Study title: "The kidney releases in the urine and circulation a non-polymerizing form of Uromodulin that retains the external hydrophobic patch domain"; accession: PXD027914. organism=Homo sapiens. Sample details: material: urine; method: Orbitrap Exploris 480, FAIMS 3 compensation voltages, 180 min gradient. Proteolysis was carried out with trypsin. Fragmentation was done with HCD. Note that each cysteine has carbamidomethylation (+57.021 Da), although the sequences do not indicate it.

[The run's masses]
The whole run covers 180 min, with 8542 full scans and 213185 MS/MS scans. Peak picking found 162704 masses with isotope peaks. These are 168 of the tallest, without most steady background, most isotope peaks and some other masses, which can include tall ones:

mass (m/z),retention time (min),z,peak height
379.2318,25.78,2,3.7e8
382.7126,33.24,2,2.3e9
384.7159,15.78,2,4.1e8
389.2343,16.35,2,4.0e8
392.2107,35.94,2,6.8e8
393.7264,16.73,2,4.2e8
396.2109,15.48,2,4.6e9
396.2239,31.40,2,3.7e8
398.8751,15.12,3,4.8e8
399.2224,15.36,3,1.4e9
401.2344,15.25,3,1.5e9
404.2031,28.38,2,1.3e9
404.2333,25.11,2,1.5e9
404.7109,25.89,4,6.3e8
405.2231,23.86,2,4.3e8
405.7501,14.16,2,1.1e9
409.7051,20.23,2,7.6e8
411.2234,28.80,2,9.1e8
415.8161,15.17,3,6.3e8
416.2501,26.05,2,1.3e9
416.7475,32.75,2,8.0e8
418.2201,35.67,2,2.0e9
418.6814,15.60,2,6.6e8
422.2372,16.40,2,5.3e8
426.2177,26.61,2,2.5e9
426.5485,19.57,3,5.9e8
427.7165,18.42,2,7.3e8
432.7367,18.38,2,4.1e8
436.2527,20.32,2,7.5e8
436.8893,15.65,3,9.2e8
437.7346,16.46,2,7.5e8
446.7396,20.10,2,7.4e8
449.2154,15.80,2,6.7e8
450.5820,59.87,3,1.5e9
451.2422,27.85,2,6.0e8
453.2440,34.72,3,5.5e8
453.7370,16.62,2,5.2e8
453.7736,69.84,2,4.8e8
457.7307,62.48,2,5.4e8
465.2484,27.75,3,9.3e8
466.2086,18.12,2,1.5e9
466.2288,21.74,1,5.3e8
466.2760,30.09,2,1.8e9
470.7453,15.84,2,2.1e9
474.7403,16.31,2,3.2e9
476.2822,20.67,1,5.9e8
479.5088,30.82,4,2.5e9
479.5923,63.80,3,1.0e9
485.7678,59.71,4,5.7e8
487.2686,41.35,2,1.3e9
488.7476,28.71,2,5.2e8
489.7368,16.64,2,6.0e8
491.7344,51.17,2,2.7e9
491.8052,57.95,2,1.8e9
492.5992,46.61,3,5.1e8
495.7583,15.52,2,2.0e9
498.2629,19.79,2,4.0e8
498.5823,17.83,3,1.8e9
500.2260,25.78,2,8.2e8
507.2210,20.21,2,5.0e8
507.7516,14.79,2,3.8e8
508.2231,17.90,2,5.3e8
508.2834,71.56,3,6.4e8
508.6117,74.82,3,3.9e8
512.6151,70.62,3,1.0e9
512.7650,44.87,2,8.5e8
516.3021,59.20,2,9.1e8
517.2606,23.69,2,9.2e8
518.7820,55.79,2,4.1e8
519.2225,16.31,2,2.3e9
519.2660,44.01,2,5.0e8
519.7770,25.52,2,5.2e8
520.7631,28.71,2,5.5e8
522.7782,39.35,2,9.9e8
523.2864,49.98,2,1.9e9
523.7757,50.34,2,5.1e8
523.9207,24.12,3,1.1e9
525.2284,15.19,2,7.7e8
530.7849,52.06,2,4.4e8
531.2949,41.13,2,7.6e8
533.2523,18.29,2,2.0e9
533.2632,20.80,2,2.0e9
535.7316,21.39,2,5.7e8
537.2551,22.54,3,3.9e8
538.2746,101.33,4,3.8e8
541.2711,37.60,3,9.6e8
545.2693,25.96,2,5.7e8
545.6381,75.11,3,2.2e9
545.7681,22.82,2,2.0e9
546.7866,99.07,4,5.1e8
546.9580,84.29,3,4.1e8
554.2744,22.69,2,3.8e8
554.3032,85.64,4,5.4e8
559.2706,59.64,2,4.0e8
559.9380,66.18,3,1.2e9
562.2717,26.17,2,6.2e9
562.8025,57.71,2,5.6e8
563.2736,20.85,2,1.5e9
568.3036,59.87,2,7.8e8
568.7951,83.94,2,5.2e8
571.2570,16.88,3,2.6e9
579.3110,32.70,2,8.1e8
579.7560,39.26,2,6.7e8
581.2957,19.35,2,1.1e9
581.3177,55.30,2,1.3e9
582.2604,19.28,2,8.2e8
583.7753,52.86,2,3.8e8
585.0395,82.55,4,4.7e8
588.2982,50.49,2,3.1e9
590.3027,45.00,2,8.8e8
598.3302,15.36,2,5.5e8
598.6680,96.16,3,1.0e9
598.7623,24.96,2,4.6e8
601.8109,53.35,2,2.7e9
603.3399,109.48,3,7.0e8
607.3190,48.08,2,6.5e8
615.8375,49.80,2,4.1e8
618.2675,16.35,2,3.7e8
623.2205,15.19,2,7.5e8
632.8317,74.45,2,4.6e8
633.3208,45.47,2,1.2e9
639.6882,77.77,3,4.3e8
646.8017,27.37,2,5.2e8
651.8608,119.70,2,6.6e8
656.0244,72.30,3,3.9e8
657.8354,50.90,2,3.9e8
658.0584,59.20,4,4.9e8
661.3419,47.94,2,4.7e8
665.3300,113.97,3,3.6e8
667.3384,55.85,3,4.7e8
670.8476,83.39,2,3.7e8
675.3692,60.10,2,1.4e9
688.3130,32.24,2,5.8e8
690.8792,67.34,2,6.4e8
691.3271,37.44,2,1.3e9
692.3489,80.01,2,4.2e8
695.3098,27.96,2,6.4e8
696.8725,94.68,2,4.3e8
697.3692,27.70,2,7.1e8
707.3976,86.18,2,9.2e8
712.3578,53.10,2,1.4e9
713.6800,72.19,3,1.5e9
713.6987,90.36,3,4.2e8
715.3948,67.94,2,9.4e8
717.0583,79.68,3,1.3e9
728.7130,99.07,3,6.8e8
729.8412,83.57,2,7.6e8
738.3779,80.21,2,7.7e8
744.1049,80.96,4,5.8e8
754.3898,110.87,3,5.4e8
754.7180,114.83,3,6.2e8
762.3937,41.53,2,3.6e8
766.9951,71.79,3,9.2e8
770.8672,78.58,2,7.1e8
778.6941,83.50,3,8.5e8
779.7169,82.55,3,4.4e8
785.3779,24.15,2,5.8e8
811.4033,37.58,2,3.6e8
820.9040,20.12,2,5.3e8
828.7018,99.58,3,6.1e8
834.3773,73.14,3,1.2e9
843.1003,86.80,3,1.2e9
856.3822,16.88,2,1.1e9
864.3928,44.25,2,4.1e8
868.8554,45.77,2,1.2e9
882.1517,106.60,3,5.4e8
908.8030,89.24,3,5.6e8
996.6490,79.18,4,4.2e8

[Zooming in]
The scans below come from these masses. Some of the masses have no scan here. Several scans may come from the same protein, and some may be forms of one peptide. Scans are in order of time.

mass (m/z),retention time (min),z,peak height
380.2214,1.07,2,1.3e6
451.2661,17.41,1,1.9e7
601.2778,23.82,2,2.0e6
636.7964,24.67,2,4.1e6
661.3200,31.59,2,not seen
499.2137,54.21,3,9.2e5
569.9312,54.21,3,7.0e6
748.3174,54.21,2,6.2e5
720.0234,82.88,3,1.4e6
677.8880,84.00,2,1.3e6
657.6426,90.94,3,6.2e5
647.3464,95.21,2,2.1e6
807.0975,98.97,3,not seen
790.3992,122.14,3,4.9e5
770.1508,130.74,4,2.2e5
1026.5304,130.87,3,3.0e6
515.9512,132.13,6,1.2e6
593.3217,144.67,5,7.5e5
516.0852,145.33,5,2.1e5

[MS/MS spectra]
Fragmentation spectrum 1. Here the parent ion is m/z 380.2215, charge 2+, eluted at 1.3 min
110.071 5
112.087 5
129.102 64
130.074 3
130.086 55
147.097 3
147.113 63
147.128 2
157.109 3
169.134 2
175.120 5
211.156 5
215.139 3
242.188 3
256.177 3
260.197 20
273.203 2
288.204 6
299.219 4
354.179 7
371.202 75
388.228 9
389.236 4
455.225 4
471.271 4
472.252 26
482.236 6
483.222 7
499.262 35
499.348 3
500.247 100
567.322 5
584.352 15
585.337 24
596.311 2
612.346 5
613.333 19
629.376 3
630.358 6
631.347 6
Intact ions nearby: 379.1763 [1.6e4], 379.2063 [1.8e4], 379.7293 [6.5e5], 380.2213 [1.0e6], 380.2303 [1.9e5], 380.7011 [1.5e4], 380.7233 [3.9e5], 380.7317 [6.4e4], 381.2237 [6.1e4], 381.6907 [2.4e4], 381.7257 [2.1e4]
Annotated peaks:
| m/z | ion |
|---|---|
| 129.102 | y1-H2O |
| 130.086 | y1-NH3 |
| 147.113 | y1 |
| 242.188 | y2-H2O |
| 260.197 | y2 |
| 354.179 | b4-NH3 |
| 371.202 | b4 |
| 389.236 | y3 |
| 472.252 | a5 |
| 482.236 | b5-H2O |
| 483.222 | b5-NH3 |
| 500.247 | b5 |
| 585.337 | a6 |
| 596.311 | b6-NH3 |
| 613.333 | b6 |
ID: [+43.0058]-AKAGELK 0.55
From: Splicing factor 3B subunit 1 (SF3B1, O75533), if the peptide is right

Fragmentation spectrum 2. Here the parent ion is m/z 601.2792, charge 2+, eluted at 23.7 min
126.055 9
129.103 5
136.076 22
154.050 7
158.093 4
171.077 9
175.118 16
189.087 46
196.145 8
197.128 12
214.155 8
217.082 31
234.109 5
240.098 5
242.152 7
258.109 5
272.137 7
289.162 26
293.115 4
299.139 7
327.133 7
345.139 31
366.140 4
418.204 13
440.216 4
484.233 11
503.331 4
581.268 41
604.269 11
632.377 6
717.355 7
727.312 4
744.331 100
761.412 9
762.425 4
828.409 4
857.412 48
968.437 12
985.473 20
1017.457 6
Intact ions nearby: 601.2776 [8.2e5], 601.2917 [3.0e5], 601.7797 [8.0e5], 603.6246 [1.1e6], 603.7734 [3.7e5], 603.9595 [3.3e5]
Annotated peaks:
| m/z | ion |
|---|---|
| 136.076 | imm(Y) |
| 158.093 | y1-NH3 |
| 175.118 | y1 |
| 189.087 | a2 |
| 214.155 | int(QI-CO) |
| 217.082 | b2 |
| 240.098 | int(EQ-H2O) |
| 242.152 | int(QI) |
| 258.109 | int(EQ) |
| 272.137 | y2-NH3 |
| 289.162 | y2 |
| 293.115 | int(YE) |
| 327.133 | b3-H2O |
| 345.139 | b3 |
| 418.204 | y3 |
| 440.216 | b4-H2O |
| 484.233 | y7-H2O^2 |
| 581.268 | y4 |
| 727.312 | y5-NH3 |
| 744.331 | y5 |
| 857.412 | y6 |
| 968.437 | y7-NH3 |
| 985.473 | y7 |
ID: SEQIYYENR 0.99
From: Anthrax toxin receptor 1 (ANTXR1, Q9H6X2)

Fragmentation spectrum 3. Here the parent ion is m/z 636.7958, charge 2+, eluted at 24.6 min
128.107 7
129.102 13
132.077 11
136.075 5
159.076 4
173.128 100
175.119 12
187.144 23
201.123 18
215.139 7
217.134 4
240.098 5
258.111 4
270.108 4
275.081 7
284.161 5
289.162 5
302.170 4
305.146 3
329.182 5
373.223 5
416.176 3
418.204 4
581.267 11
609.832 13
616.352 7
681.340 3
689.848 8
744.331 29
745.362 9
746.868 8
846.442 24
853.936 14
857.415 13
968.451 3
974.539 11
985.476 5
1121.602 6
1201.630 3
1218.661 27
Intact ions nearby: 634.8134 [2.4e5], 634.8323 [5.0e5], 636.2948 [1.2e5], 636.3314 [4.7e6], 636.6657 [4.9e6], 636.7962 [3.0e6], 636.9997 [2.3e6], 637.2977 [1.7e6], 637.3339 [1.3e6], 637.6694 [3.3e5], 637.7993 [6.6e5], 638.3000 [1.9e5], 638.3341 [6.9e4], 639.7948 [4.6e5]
Compared with scan 2, this peptide measures about 71.03 Da heavier. Shared peaks include scan 2's y1, y2, y3, y4, y5, y6 and y7. Moved by the same mass: that scan's b3 to 416.176 (b4 here).
Annotated peaks:
| m/z | ion |
|---|---|
| 136.075 | imm(Y) |
| 159.076 | b2 |
| 175.119 | y1 |
| 270.108 | b3-H2O |
| 289.162 | y2 |
| 416.176 | b4 |
| 418.204 | y3 |
| 581.267 | y4 |
| 744.331 | y5 |
| 857.415 | y6 |
| 968.451 | y7-NH3 |
| 985.476 | y7 |
ID: ASEQIYYENR 0.99
From: Anthrax toxin receptor 1 (ANTXR1, Q9H6X2)
Likely co-fragmented peptide: TVTINCPFKTENAQKR, 3+, precursor 636.33. Ions: b2 201.123, b3 302.170, y5 616.352, y7 846.442, y8 974.539, y9 1121.602, y10 1218.661

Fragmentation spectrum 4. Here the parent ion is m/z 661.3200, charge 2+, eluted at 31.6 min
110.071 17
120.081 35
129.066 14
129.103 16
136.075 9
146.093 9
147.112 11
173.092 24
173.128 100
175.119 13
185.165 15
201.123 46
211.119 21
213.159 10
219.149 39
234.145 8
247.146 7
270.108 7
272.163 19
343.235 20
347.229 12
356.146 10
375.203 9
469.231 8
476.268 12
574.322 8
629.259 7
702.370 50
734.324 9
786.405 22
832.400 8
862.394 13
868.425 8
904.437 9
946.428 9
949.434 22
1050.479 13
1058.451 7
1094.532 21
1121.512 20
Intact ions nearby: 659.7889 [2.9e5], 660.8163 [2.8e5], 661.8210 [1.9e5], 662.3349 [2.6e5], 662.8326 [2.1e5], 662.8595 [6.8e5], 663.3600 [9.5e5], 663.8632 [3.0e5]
Annotated peaks:
| m/z | ion |
|---|---|
| 129.103 | y1-H2O |
| 147.112 | y1 |
| 173.092 | int(AT) |
| 173.128 | a2 |
| 201.123 | b2 |
| 234.145 | y2 |
| 272.163 | b3 |
| 347.229 | y3 |
| 356.146 | int(PEE) |
| 469.231 | int(PEEL) |
| 476.268 | y4 |
| 702.370 | y6 |
| 862.394 | y7 |
| 949.434 | y8 |
| 1050.479 | y9 |
| 1121.512 | y10 |
ID: SLATSCPEELSK 0.99
From: Sushi, von Willebrand factor type A, EGF and pentraxin domain-containing protein 1 (SVEP1, Q4LDE5)

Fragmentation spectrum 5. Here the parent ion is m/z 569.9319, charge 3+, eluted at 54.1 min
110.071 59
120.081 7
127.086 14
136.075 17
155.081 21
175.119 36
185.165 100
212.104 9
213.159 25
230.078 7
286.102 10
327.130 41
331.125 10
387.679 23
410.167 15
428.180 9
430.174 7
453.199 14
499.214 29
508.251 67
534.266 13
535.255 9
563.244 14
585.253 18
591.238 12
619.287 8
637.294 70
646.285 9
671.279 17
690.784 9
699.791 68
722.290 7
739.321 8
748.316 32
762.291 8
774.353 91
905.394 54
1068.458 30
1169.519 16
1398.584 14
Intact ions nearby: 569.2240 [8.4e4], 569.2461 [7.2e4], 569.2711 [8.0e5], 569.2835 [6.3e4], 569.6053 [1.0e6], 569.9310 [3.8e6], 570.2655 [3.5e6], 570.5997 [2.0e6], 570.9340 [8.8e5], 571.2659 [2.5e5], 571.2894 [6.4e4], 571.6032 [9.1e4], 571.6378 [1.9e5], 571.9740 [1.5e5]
Annotated peaks:
| m/z | ion |
|---|---|
| 110.071 | imm(H) |
| 120.081 | imm(F) |
| 127.086 | int(PG-CO) |
| 136.075 | imm(Y) |
| 155.081 | int(PG) |
| 175.119 | y1 |
| 185.165 | a2 |
| 212.104 | int(PGG) |
| 213.159 | b2 |
| 230.078 | int(GGD) |
| 327.130 | int(PGGD) |
| 331.125 | int(GGDT) |
| 387.679 | y6^2 |
| 428.180 | int(PGGDT) |
| 453.199 | y7^2 |
| 499.214 | y13^3 |
| 508.251 | y4 |
| 585.253 | y9^2 |
| 591.238 | int(PGGDTY) |
| 619.287 | y5-H2O |
| 637.294 | y5 |
| 671.279 | y11^2 |
| 690.784 | y12-H2O^2 |
| 699.791 | y12^2 |
| 748.316 | y13^2 |
| 774.353 | y6 |
| 905.394 | y7 |
| 1068.458 | y8 |
| 1398.584 | y12 |
ID: VLPGGDTYMHEGFER 0.99
From: Anthrax toxin receptor 1 (ANTXR1, Q9H6X2)

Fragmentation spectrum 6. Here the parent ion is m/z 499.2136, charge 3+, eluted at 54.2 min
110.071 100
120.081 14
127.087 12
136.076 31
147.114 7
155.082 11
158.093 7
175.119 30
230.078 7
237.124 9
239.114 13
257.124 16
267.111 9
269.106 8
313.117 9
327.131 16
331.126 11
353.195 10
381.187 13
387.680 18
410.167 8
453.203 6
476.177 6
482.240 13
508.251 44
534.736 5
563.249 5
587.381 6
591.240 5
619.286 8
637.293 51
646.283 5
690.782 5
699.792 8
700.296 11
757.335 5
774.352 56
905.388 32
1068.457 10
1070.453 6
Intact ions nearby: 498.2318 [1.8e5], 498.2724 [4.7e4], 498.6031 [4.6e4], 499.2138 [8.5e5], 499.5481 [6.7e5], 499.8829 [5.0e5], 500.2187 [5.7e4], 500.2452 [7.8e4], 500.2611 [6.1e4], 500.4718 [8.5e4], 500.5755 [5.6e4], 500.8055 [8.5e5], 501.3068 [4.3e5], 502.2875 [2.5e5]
Compared with scan 5, the neutral mass is about 212.15 Da lighter. The two peak together, so the shorter may have broken off the longer in the ion source. Recurring here: scan 5's y4, y5, y6, y6^2, y7, y7^2, y8 and y12^2.
Annotated peaks:
| m/z | ion |
|---|---|
| 110.071 | imm(H) |
| 120.081 | imm(F) |
| 127.087 | a2 |
| 136.076 | imm(Y) |
| 155.082 | b2 |
| 158.093 | y1-NH3 |
| 175.119 | y1 |
| 230.078 | int(GGD) |
| 239.114 | int(HE-CO) |
| 267.111 | int(HE) |
| 269.106 | int(MH) |
| 327.131 | b4 |
| 331.126 | int(GGDT) |
| 387.680 | y6^2 |
| 410.167 | b5-H2O |
| 453.203 | y7^2 |
| 508.251 | y4 |
| 534.736 | y8^2 |
| 563.249 | a6 |
| 591.240 | b6 |
| 619.286 | y5-H2O |
| 637.293 | y5 |
| 690.782 | y12-H2O^2 |
| 699.792 | y12^2 |
| 700.296 | y12^2 isotope |
| 774.352 | y6 |
| 905.388 | y7 |
| 1068.457 | y8 |
ID: PGGDTYMHEGFER 0.99
From: Anthrax toxin receptor 1 (ANTXR1, Q9H6X2)

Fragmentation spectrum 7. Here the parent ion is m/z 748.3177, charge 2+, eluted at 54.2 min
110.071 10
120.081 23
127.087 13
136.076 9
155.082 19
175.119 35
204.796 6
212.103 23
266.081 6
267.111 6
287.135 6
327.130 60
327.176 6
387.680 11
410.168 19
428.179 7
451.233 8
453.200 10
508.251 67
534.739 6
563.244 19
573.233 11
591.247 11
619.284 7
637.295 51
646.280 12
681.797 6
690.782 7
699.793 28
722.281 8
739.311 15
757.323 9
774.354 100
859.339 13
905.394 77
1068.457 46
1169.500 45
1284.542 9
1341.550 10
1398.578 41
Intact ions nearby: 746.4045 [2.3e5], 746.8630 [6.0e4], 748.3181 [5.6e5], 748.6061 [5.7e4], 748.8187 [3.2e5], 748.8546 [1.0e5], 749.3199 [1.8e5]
Same neutral mass as scan 6, in a different charge state and at about the same time. The peaks in common include that scan's y5, y6, y6^2, y7, y7^2, y8, y8^2 and y12^2.
Annotated peaks:
| m/z | ion |
|---|---|
| 110.071 | imm(H) |
| 120.081 | imm(F) |
| 127.087 | a2 |
| 136.076 | imm(Y) |
| 155.082 | b2 |
| 175.119 | y1 |
| 212.103 | b3 |
| 267.111 | int(HE) |
| 287.135 | y2-NH3 |
| 327.130 | b4 |
| 387.680 | y6^2 |
| 410.168 | b5-H2O |
| 428.179 | b5 |
| 451.233 | y3 |
| 453.200 | y7^2 |
| 508.251 | y4 |
| 534.739 | y8^2 |
| 563.244 | a6 |
| 573.233 | b6-H2O |
| 591.247 | b6 |
| 619.284 | y5-H2O |
| 637.295 | y5 |
| 690.782 | y12-H2O^2 |
| 699.793 | y12^2 |
| 722.281 | b7 |
| 739.311 | parent-H2O^2 |
| 757.323 | y6-NH3 |
| 774.354 | y6 |
| 859.339 | b8 |
| 905.394 | y7 |
| 1068.457 | y8 |
| 1169.500 | y9 |
| 1284.542 | y10 |
| 1341.550 | y11 |
| 1398.578 | y12 |
ID: PGGDTYMHEGFER 0.99
From: Anthrax toxin receptor 1 (ANTXR1, Q9H6X2)

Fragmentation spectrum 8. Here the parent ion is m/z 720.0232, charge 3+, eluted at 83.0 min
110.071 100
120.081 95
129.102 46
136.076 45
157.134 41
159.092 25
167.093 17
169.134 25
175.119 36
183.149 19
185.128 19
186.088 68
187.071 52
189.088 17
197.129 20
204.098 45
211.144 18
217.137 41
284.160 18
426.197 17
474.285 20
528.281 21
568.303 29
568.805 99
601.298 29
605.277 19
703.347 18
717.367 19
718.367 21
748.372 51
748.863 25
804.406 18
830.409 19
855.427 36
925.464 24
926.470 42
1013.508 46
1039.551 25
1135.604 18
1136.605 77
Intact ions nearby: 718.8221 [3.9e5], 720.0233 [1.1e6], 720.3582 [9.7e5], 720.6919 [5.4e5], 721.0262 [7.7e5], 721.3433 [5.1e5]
Annotated peaks:
| m/z | ion |
|---|---|
| 110.071 | imm(H) |
| 120.081 | imm(F) |
| 157.134 | a2 |
| 185.128 | b2 |
| 186.088 | y2-H2O |
| 187.071 | y2-NH3 |
| 204.098 | y2 |
| 426.197 | int(PVND) |
| 703.347 | y7-NH3 |
| 748.372 | b14^2 |
| 1013.508 | b9 |
ID: IADSKDHVFPVNDGFQALQG 0.60
From: Anthrax toxin receptor 1 (ANTXR1, Q9H6X2), if the peptide is right

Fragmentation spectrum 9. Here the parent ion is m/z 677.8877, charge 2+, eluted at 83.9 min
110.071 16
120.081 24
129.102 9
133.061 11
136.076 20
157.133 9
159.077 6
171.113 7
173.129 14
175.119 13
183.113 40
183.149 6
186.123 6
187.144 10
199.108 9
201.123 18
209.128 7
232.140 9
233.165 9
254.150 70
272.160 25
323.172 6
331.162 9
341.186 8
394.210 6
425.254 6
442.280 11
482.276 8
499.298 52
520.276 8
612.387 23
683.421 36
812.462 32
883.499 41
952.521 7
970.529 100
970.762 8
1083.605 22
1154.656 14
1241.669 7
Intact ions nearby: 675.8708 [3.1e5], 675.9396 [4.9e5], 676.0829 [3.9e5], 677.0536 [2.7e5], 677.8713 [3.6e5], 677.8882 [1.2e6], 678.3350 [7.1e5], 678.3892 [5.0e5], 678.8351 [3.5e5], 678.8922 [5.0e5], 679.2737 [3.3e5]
Annotated peaks:
| m/z | ion |
|---|---|
| 171.113 | int(VA) |
| 173.129 | a2 |
| 175.119 | y1 |
| 183.113 | b2-H2O |
| 201.123 | b2 |
| 232.140 | y2 |
| 254.150 | b3-H2O |
| 272.160 | b3 |
| 482.276 | y5-NH3 |
| 499.298 | y5 |
| 883.499 | y9 |
| 952.521 | y10-H2O |
| 970.529 | y10 |
| 1083.605 | y11 |
| 1154.656 | y12 |
ID: SLALSVAVN[+0.9840]VAPGR 0.95
From: Stalled ribosome sensor GCN1 (GCN1, Q92616)

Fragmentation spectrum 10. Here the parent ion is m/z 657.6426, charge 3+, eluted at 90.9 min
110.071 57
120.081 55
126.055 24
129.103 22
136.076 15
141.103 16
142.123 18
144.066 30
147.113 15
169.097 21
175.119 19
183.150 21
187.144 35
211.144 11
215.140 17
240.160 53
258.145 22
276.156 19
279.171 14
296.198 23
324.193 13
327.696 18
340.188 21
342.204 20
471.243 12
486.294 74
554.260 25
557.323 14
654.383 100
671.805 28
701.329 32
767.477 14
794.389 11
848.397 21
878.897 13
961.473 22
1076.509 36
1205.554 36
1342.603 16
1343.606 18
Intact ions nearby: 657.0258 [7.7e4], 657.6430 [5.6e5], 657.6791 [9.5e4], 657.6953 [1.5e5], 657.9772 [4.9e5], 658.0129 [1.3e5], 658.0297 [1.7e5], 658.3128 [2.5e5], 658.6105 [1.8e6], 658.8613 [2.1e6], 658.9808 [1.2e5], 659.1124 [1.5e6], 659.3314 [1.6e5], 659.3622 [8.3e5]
Annotated peaks:
| m/z | ion |
|---|---|
| 110.071 | imm(H) |
| 120.081 | imm(F) |
| 136.076 | imm(Y) |
| 175.119 | y1 |
| 187.144 | a2 |
| 215.140 | b2 |
| 554.260 | y4 |
| 671.805 | y10^2 |
| 701.329 | y5 |
| 848.397 | y6 |
| 878.897 | y14^2 |
| 961.473 | y7 |
| 1076.509 | y8 |
| 1205.554 | y9 |
| 1342.603 | y10 |
| 1343.606 | y10 isotope |
ID: LTDGELHEDLFFYSER 0.99
From: Anthrax toxin receptor 1 (ANTXR1, Q9H6X2)

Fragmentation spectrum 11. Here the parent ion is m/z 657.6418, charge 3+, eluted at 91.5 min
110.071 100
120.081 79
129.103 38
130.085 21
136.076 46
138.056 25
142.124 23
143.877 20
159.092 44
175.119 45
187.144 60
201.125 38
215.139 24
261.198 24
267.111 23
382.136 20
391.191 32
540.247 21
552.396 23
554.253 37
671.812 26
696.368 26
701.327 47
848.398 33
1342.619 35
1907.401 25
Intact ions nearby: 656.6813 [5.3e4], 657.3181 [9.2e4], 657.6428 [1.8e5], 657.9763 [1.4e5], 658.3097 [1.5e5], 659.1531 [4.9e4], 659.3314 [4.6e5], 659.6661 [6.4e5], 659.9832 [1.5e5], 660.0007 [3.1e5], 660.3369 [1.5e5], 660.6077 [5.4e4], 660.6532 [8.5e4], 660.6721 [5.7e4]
Same precursor as scan 10. Shared peaks include scan 10's b2, y1, y4, y5, y6, y10 and y10^2.
Annotated peaks:
| m/z | ion |
|---|---|
| 110.071 | imm(H) |
| 120.081 | imm(F) |
| 136.076 | imm(Y) |
| 175.119 | y1 |
| 187.144 | a2 |
| 215.139 | b2 |
| 267.111 | int(HE) |
| 382.136 | int(HED) |
| 391.191 | y3 |
| 554.253 | y4 |
| 671.812 | y10^2 |
| 701.327 | y5 |
| 848.398 | y6 |
| 1342.619 | y10 |
ID: LTDGELHEDLFFYSER 0.90
From: Anthrax toxin receptor 1 (ANTXR1, Q9H6X2)

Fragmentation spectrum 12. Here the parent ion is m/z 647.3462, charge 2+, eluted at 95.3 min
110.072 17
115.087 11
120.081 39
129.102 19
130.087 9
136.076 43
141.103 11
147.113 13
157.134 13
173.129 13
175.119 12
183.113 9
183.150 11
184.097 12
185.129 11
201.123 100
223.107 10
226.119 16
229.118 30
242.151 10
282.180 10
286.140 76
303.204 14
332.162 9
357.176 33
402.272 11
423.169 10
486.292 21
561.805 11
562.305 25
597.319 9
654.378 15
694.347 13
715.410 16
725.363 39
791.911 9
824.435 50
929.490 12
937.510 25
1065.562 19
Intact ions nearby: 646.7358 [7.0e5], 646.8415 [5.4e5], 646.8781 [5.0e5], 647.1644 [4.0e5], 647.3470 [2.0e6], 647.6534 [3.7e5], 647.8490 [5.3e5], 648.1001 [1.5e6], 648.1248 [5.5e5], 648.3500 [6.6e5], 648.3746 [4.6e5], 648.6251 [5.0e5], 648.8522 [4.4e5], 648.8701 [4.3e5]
Annotated peaks:
| m/z | ion |
|---|---|
| 129.102 | y1-H2O |
| 130.087 | y1-NH3 |
| 136.076 | imm(Y) |
| 147.113 | y1 |
| 157.134 | int(AI-CO) |
| 185.129 | int(AI) |
| 201.123 | a2 |
| 229.118 | b2 |
| 242.151 | int(LGA) |
| 286.140 | b3 |
| 303.204 | y3 |
| 357.176 | b4 |
| 402.272 | y4 |
| 423.169 | int(VYC) |
| 562.305 | y5 |
| 725.363 | y6 |
| 824.435 | y7 |
| 937.510 | y8 |
| 1065.562 | y10 |
ID: DLGAIVYCVGVK 0.99
From: Anthrax toxin receptor 1 (ANTXR1, Q9H6X2)

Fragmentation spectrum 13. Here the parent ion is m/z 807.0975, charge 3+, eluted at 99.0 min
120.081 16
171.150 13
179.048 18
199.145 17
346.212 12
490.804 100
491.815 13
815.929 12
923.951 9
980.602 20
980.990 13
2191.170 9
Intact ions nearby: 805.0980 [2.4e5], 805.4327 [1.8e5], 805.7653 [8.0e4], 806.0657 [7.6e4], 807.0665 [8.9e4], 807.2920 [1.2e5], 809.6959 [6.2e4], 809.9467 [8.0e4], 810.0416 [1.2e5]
Annotated peaks:
| m/z | ion |
|---|---|
| 120.081 | imm(F) |
| 171.150 | a2 |
| 199.145 | b2 |
| 346.212 | b3 |
| 490.804 | y9^2 |
| 815.929 | y16^2 |
| 923.951 | y18^2 |
| 980.602 | y9 |
ID: VVFLITDGYSNGGDPRPIAASLR with an M+1 precursor 0.60
From: Sushi, von Willebrand factor type A, EGF and pentraxin domain-containing protein 1 (SVEP1, Q4LDE5), if the peptide is right

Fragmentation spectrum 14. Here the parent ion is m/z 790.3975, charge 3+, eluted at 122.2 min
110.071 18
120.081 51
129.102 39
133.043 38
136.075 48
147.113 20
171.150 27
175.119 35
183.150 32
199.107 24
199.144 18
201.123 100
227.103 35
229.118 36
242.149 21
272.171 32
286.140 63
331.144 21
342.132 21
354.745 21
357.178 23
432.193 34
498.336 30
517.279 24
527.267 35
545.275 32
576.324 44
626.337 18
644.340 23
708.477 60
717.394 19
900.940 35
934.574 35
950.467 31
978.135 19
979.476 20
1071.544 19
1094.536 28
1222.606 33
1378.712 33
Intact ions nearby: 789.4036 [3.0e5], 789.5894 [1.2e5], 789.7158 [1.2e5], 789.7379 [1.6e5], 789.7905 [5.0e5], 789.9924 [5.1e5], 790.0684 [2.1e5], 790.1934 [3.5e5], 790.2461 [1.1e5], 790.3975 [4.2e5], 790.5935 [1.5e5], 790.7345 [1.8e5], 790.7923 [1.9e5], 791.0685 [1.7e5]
Compared with scan 12, the neutral mass is about 1075.49 Da heavier. The peaks in common include that scan's b2, b3 and b4. Moved by the same mass: that scan's y1 to 1222.606 (y10 here), y3 to 1378.712 (y12 here).
Annotated peaks:
| m/z | ion |
|---|---|
| 120.081 | imm(F) |
| 133.043 | imm(C(cam)) |
| 136.075 | imm(Y) |
| 175.119 | y1 |
| 201.123 | a2 |
| 229.118 | b2 |
| 242.149 | int(QL) |
| 286.140 | b3 |
| 357.178 | b4 |
| 717.394 | y6 |
| 900.940 | y15^2 |
| 950.467 | y16^2 |
| 979.476 | y8 |
| 1222.606 | y10 |
| 1378.712 | y12 |
ID: DLGAIVYCVGVKDFN[+0.9840]ETQLAR 0.95
From: Anthrax toxin receptor 1 (ANTXR1, Q9H6X2)

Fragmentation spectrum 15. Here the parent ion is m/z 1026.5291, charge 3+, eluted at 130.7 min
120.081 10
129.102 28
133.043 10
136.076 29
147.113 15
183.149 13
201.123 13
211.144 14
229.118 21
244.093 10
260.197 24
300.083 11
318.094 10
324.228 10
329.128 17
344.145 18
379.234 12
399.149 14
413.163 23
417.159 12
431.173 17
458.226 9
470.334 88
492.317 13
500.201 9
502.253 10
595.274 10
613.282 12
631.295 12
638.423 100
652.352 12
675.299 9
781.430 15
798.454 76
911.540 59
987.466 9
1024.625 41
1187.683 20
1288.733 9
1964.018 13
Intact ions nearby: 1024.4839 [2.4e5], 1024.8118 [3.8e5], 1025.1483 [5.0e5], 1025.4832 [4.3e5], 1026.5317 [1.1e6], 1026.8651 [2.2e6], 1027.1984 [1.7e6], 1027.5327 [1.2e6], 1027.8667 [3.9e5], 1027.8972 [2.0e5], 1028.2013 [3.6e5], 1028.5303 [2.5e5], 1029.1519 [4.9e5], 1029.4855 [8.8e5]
Annotated peaks:
| m/z | ion |
|---|---|
| 120.081 | imm(F) |
| 129.102 | y1-H2O |
| 133.043 | imm(C(cam)) |
| 136.076 | imm(Y) |
| 147.113 | y1 |
| 183.149 | int(PI-CO) |
| 201.123 | a2 |
| 211.144 | int(PI) |
| 229.118 | b2 |
| 244.093 | int(NE) |
| 260.197 | y2 |
| 300.083 | int(N[+0.9840]DS-H2O) |
| 318.094 | int(N[+0.9840]DS) |
| 324.228 | int(PIL) |
| 329.128 | int(CPA) |
| 344.145 | b3 |
| 379.234 | int(PAPI) |
| 413.163 | b4-H2O |
| 417.159 | int(N[+0.9840]DSV) |
| 431.173 | b4 |
| 458.226 | int(TLNE) |
| 470.334 | y4 |
| 492.317 | int(PAPIL) |
| 613.282 | b6-H2O |
| 631.295 | b6 |
| 638.423 | y6 |
| 675.299 | int(PFSVED) |
| 781.430 | y7-NH3 |
| 798.454 | y7 |
| 911.540 | y8 |
| 987.466 | b9 |
| 1024.625 | y9 |
| 1187.683 | y10 |
| 1288.733 | y11 |
ID: IN[+0.9840]DSVTLNEKPFSVEDTYLLCPAPILK 0.98
From: Anthrax toxin receptor 1 (ANTXR1, Q9H6X2)

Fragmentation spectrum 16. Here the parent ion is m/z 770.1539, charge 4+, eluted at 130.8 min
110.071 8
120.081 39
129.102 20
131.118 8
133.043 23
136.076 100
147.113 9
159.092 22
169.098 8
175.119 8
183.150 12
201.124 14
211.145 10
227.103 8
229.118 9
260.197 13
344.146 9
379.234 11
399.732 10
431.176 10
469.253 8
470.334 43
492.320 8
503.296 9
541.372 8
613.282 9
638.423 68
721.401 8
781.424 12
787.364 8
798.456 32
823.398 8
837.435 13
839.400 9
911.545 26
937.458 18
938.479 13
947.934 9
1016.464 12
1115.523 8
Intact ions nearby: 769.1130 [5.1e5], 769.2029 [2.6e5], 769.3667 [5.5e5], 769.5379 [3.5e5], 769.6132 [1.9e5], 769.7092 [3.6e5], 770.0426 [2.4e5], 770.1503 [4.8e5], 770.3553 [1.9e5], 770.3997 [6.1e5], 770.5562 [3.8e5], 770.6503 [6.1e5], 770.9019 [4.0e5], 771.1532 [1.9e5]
Same neutral mass as scan 15, at another charge and at about the same time. Recurring here: scan 15's b3, b4, y1, y2, y4, y6, y7 and y8.
Annotated peaks:
| m/z | ion |
|---|---|
| 120.081 | imm(F) |
| 129.102 | y1-H2O |
| 133.043 | imm(C(cam)) |
| 136.076 | imm(Y) |
| 147.113 | y1 |
| 169.098 | int(PA) |
| 183.150 | int(PI-CO) |
| 201.124 | a2 |
| 211.145 | int(PI) |
| 229.118 | b2 |
| 260.197 | y2 |
| 344.146 | b3 |
| 379.234 | int(PAPI) |
| 399.732 | y7^2 |
| 431.176 | b4 |
| 470.334 | y4 |
| 492.320 | int(PAPIL) |
| 541.372 | y5 |
| 613.282 | b6-H2O |
| 638.423 | y6 |
| 781.424 | y7-NH3 |
| 798.456 | y7 |
| 911.545 | y8 |
ID: IN[+0.9840]DSVTLNEKPFSVEDTYLLCPAPILK 0.80 / INDSVTLNEKPFSVEDTYLLCPAPILK with an M+1 precursor 0.10
Deamidation and a 13C precursor both add about 1 Da.
From: Anthrax toxin receptor 1 (ANTXR1, Q9H6X2)

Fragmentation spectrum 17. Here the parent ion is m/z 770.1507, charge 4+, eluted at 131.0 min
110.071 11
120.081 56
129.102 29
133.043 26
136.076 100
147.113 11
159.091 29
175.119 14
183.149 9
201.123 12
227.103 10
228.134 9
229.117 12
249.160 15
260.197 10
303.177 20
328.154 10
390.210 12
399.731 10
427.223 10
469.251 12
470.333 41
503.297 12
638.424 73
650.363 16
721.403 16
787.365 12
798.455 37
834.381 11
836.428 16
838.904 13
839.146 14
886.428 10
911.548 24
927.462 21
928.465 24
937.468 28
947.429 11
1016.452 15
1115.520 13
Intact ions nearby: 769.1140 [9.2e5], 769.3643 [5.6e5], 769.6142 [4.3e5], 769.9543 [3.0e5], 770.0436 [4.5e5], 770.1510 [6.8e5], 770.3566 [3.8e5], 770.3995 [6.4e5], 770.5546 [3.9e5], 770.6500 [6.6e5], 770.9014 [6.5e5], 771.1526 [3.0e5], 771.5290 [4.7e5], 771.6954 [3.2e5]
Annotated peaks:
| m/z | ion |
|---|---|
| 120.081 | imm(F) |
| 129.102 | y1-H2O |
| 133.043 | imm(C(cam)) |
| 136.076 | imm(Y) |
| 147.113 | y1 |
| 201.123 | a2 |
| 228.134 | int(LN) |
| 229.117 | b2 |
| 260.197 | y2 |
| 399.731 | y7^2 |
| 470.333 | y4 |
| 638.424 | y6 |
| 798.455 | y7 |
| 886.428 | b16-H2O^2 |
| 911.548 | y8 |
ID: IN[+0.9840]DSVTLNEKPFSVEDTYLLCPAPILK 0.40 / INDSVTLN[+0.9840]EKPFSVEDTYLLCPAPILK 0.30 / INDSVTLNEKPFSVEDTYLLCPAPILK with an M+1 precursor 0.10
From: Anthrax toxin receptor 1 (ANTXR1, Q9H6X2), if the peptide is right

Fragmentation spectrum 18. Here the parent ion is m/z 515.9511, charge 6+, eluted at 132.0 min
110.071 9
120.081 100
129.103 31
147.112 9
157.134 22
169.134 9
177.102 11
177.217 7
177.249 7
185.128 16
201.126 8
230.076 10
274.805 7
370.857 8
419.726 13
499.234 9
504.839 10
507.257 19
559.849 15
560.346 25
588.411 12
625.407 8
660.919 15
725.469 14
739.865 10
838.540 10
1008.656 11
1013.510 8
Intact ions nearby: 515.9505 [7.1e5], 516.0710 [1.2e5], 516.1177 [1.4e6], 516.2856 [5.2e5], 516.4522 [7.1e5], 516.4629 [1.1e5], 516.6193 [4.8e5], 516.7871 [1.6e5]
Annotated peaks:
| m/z | ion |
|---|---|
| 110.071 | imm(H) |
| 120.081 | imm(F) |
| 129.103 | y1-H2O |
| 147.112 | y1 |
| 157.134 | a2 |
| 185.128 | b2 |
| 230.076 | int(ND) |
| 370.857 | b10^3 |
| 499.234 | int(DHVF) |
| 504.839 | y9^2 |
| 507.257 | b9^2 |
| 559.849 | y10-H2O^2 |
| 560.346 | y10-NH3^2 |
| 588.411 | y5 |
| 625.407 | y11^2 |
| 660.919 | y12^2 |
| 725.469 | y6 |
| 838.540 | y7 |
| 1008.656 | y9 |
| 1013.510 | b9 |
ID: IADSKDHVFPVNDGFQALQGIIHSILKK 0.90
From: Anthrax toxin receptor 1 (ANTXR1, Q9H6X2)

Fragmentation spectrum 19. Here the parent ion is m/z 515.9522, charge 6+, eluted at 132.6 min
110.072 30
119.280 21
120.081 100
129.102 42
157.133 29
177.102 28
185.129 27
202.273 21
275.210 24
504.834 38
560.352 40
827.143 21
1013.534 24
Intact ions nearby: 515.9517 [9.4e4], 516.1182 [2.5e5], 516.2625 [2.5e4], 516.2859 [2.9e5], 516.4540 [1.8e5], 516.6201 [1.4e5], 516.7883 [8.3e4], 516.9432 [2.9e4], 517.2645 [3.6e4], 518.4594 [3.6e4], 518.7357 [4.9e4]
Annotated peaks:
| m/z | ion |
|---|---|
| 110.072 | imm(H) |
| 120.081 | imm(F) |
| 129.102 | y1-H2O |
| 157.133 | a2 |
| 185.129 | b2 |
| 275.210 | y2 |
| 504.834 | y9^2 |
| 560.352 | y10-NH3^2 |
ID: IADSKDHVFPVNDGFQALQGIIHSILKK 0.60
From: Anthrax toxin receptor 1 (ANTXR1, Q9H6X2), if the peptide is right

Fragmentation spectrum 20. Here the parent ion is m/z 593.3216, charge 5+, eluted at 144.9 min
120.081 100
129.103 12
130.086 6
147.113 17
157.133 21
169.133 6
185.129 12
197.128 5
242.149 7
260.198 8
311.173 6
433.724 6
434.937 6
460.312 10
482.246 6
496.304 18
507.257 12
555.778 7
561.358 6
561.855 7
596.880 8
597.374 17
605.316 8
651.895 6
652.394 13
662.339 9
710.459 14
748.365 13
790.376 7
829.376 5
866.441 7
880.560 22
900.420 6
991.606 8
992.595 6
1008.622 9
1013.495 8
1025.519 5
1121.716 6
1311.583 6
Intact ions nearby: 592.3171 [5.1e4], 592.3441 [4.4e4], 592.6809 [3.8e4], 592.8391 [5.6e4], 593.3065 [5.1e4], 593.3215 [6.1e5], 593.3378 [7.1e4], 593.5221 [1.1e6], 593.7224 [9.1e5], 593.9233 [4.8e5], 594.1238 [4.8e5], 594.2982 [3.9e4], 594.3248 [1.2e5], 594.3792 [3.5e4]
Relative to scan 18, the neutral mass is about 128.09 Da lighter. The peaks in common include scan 18's b2, b9, b9^2 and y1. Shifted by that mass, divided by the ion's charge: scan 18's y5 to 460.312 (y4 here), y6 to 597.374 (y5 here), y7 to 710.459 (y6 here), y9 to 880.560 (y8 here), y11^2 to 561.358 (y10^2 here).
Annotated peaks:
| m/z | ion |
|---|---|
| 120.081 | imm(F) |
| 129.103 | y1-H2O |
| 130.086 | y1-NH3 |
| 147.113 | y1 |
| 157.133 | a2 |
| 169.133 | int(PV-CO) |
| 185.129 | b2 |
| 197.128 | int(PV) |
| 242.149 | int(LQ) |
| 260.198 | y2 |
| 311.173 | int(PVN) |
| 433.724 | b8^2 |
| 460.312 | y4 |
| 496.304 | y9-NH3^2 |
| 507.257 | b9^2 |
| 555.778 | b10^2 |
| 561.358 | y10^2 |
| 561.855 | y10^2 isotope |
| 596.880 | y11^2 |
| 597.374 | y5 |
| 605.316 | b11^2 |
| 651.895 | y12-H2O^2 |
| 652.394 | y12-NH3^2 |
| 662.339 | b12^2 |
| 710.459 | y6 |
| 748.365 | b14^2 |
| 866.441 | b8 |
| 880.560 | y8 |
| 991.606 | y9-NH3 |
| 1008.622 | y9 |
| 1013.495 | b9 |
| 1121.716 | y10 |
ID: IADSKDHVFPVNDGFQALQGIIHSILK 0.99
From: Anthrax toxin receptor 1 (ANTXR1, Q9H6X2)

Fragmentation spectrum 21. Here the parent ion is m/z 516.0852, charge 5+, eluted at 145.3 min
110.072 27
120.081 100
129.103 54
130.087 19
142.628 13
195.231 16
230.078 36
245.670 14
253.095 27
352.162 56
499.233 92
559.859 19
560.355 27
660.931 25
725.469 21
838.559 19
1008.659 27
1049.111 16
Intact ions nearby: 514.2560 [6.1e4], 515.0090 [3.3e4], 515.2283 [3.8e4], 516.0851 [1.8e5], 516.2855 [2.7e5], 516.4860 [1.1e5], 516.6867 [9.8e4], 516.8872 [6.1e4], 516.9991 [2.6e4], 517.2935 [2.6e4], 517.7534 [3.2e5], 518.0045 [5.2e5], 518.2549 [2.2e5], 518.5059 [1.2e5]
Against scan 18, the neutral mass is about 514.27 Da lighter. The peaks in common include scan 18's y6, y7, y9 and y12^2. Moved by the same mass: that scan's b9 to 499.233 (b4 here).
Annotated peaks:
| m/z | ion |
|---|---|
| 110.072 | imm(H) |
| 120.081 | imm(F) |
| 129.103 | y1-H2O |
| 130.087 | y1-NH3 |
| 230.078 | int(ND) |
| 253.095 | b2 |
| 352.162 | b3 |
| 499.233 | b4 |
| 559.859 | y10-H2O^2 |
| 560.355 | y10-NH3^2 |
| 660.931 | y12^2 |
| 725.469 | y6 |
| 838.559 | y7 |
| 1008.659 | y9 |
ID: DHVFPVNDGFQALQGIIHSILKK 0.90
From: Anthrax toxin receptor 1 (ANTXR1, Q9H6X2)

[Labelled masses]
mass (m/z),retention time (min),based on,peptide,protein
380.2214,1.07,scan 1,[+43.0058]-AKAGELK (uncertain),"SF3B1, if the peptide is right"
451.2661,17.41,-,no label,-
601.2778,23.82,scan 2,SEQIYYENR,ANTXR1
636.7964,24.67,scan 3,ASEQIYYENR,ANTXR1
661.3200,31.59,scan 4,SLATSCPEELSK,SVEP1
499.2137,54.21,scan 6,PGGDTYMHEGFER,ANTXR1
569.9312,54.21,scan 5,VLPGGDTYMHEGFER,ANTXR1
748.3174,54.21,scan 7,PGGDTYMHEGFER,ANTXR1
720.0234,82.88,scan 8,IADSKDHVFPVNDGFQALQG (uncertain),"ANTXR1, if the peptide is right"
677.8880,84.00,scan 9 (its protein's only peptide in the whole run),SLALSVAVN[+0.9840]VAPGR,GCN1 (rests on one peptide)
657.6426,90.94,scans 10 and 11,LTDGELHEDLFFYSER,ANTXR1
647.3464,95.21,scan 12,DLGAIVYCVGVK,ANTXR1
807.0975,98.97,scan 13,VVFLITDGYSNGGDPRPIAASLR with an M+1 precursor (uncertain),"SVEP1, if the peptide is right"
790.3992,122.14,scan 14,DLGAIVYCVGVKDFN[+0.9840]ETQLAR,ANTXR1
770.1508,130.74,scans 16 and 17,IN[+0.9840]DSVTLNEKPFSVEDTYLLCPAPILK (uncertain),ANTXR1
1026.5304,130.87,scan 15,IN[+0.9840]DSVTLNEKPFSVEDTYLLCPAPILK,ANTXR1
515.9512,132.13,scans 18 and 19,IADSKDHVFPVNDGFQALQGIIHSILKK,ANTXR1
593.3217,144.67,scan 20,IADSKDHVFPVNDGFQALQGIIHSILK,ANTXR1
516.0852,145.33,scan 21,DHVFPVNDGFQALQGIIHSILKK,ANTXR1

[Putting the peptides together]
- Scans 2, 3, 5, 6, 7, 10, 11, 12, 14, 15, 16, 18, 20 and 21: 11 peptides of Anthrax toxin receptor 1 (ANTXR1, Q9H6X2). These scans cover residues 112-136, 148-163, 170-218 and 261-287 of its 564 residues. Scans 8, 17 and 19 may belong here too.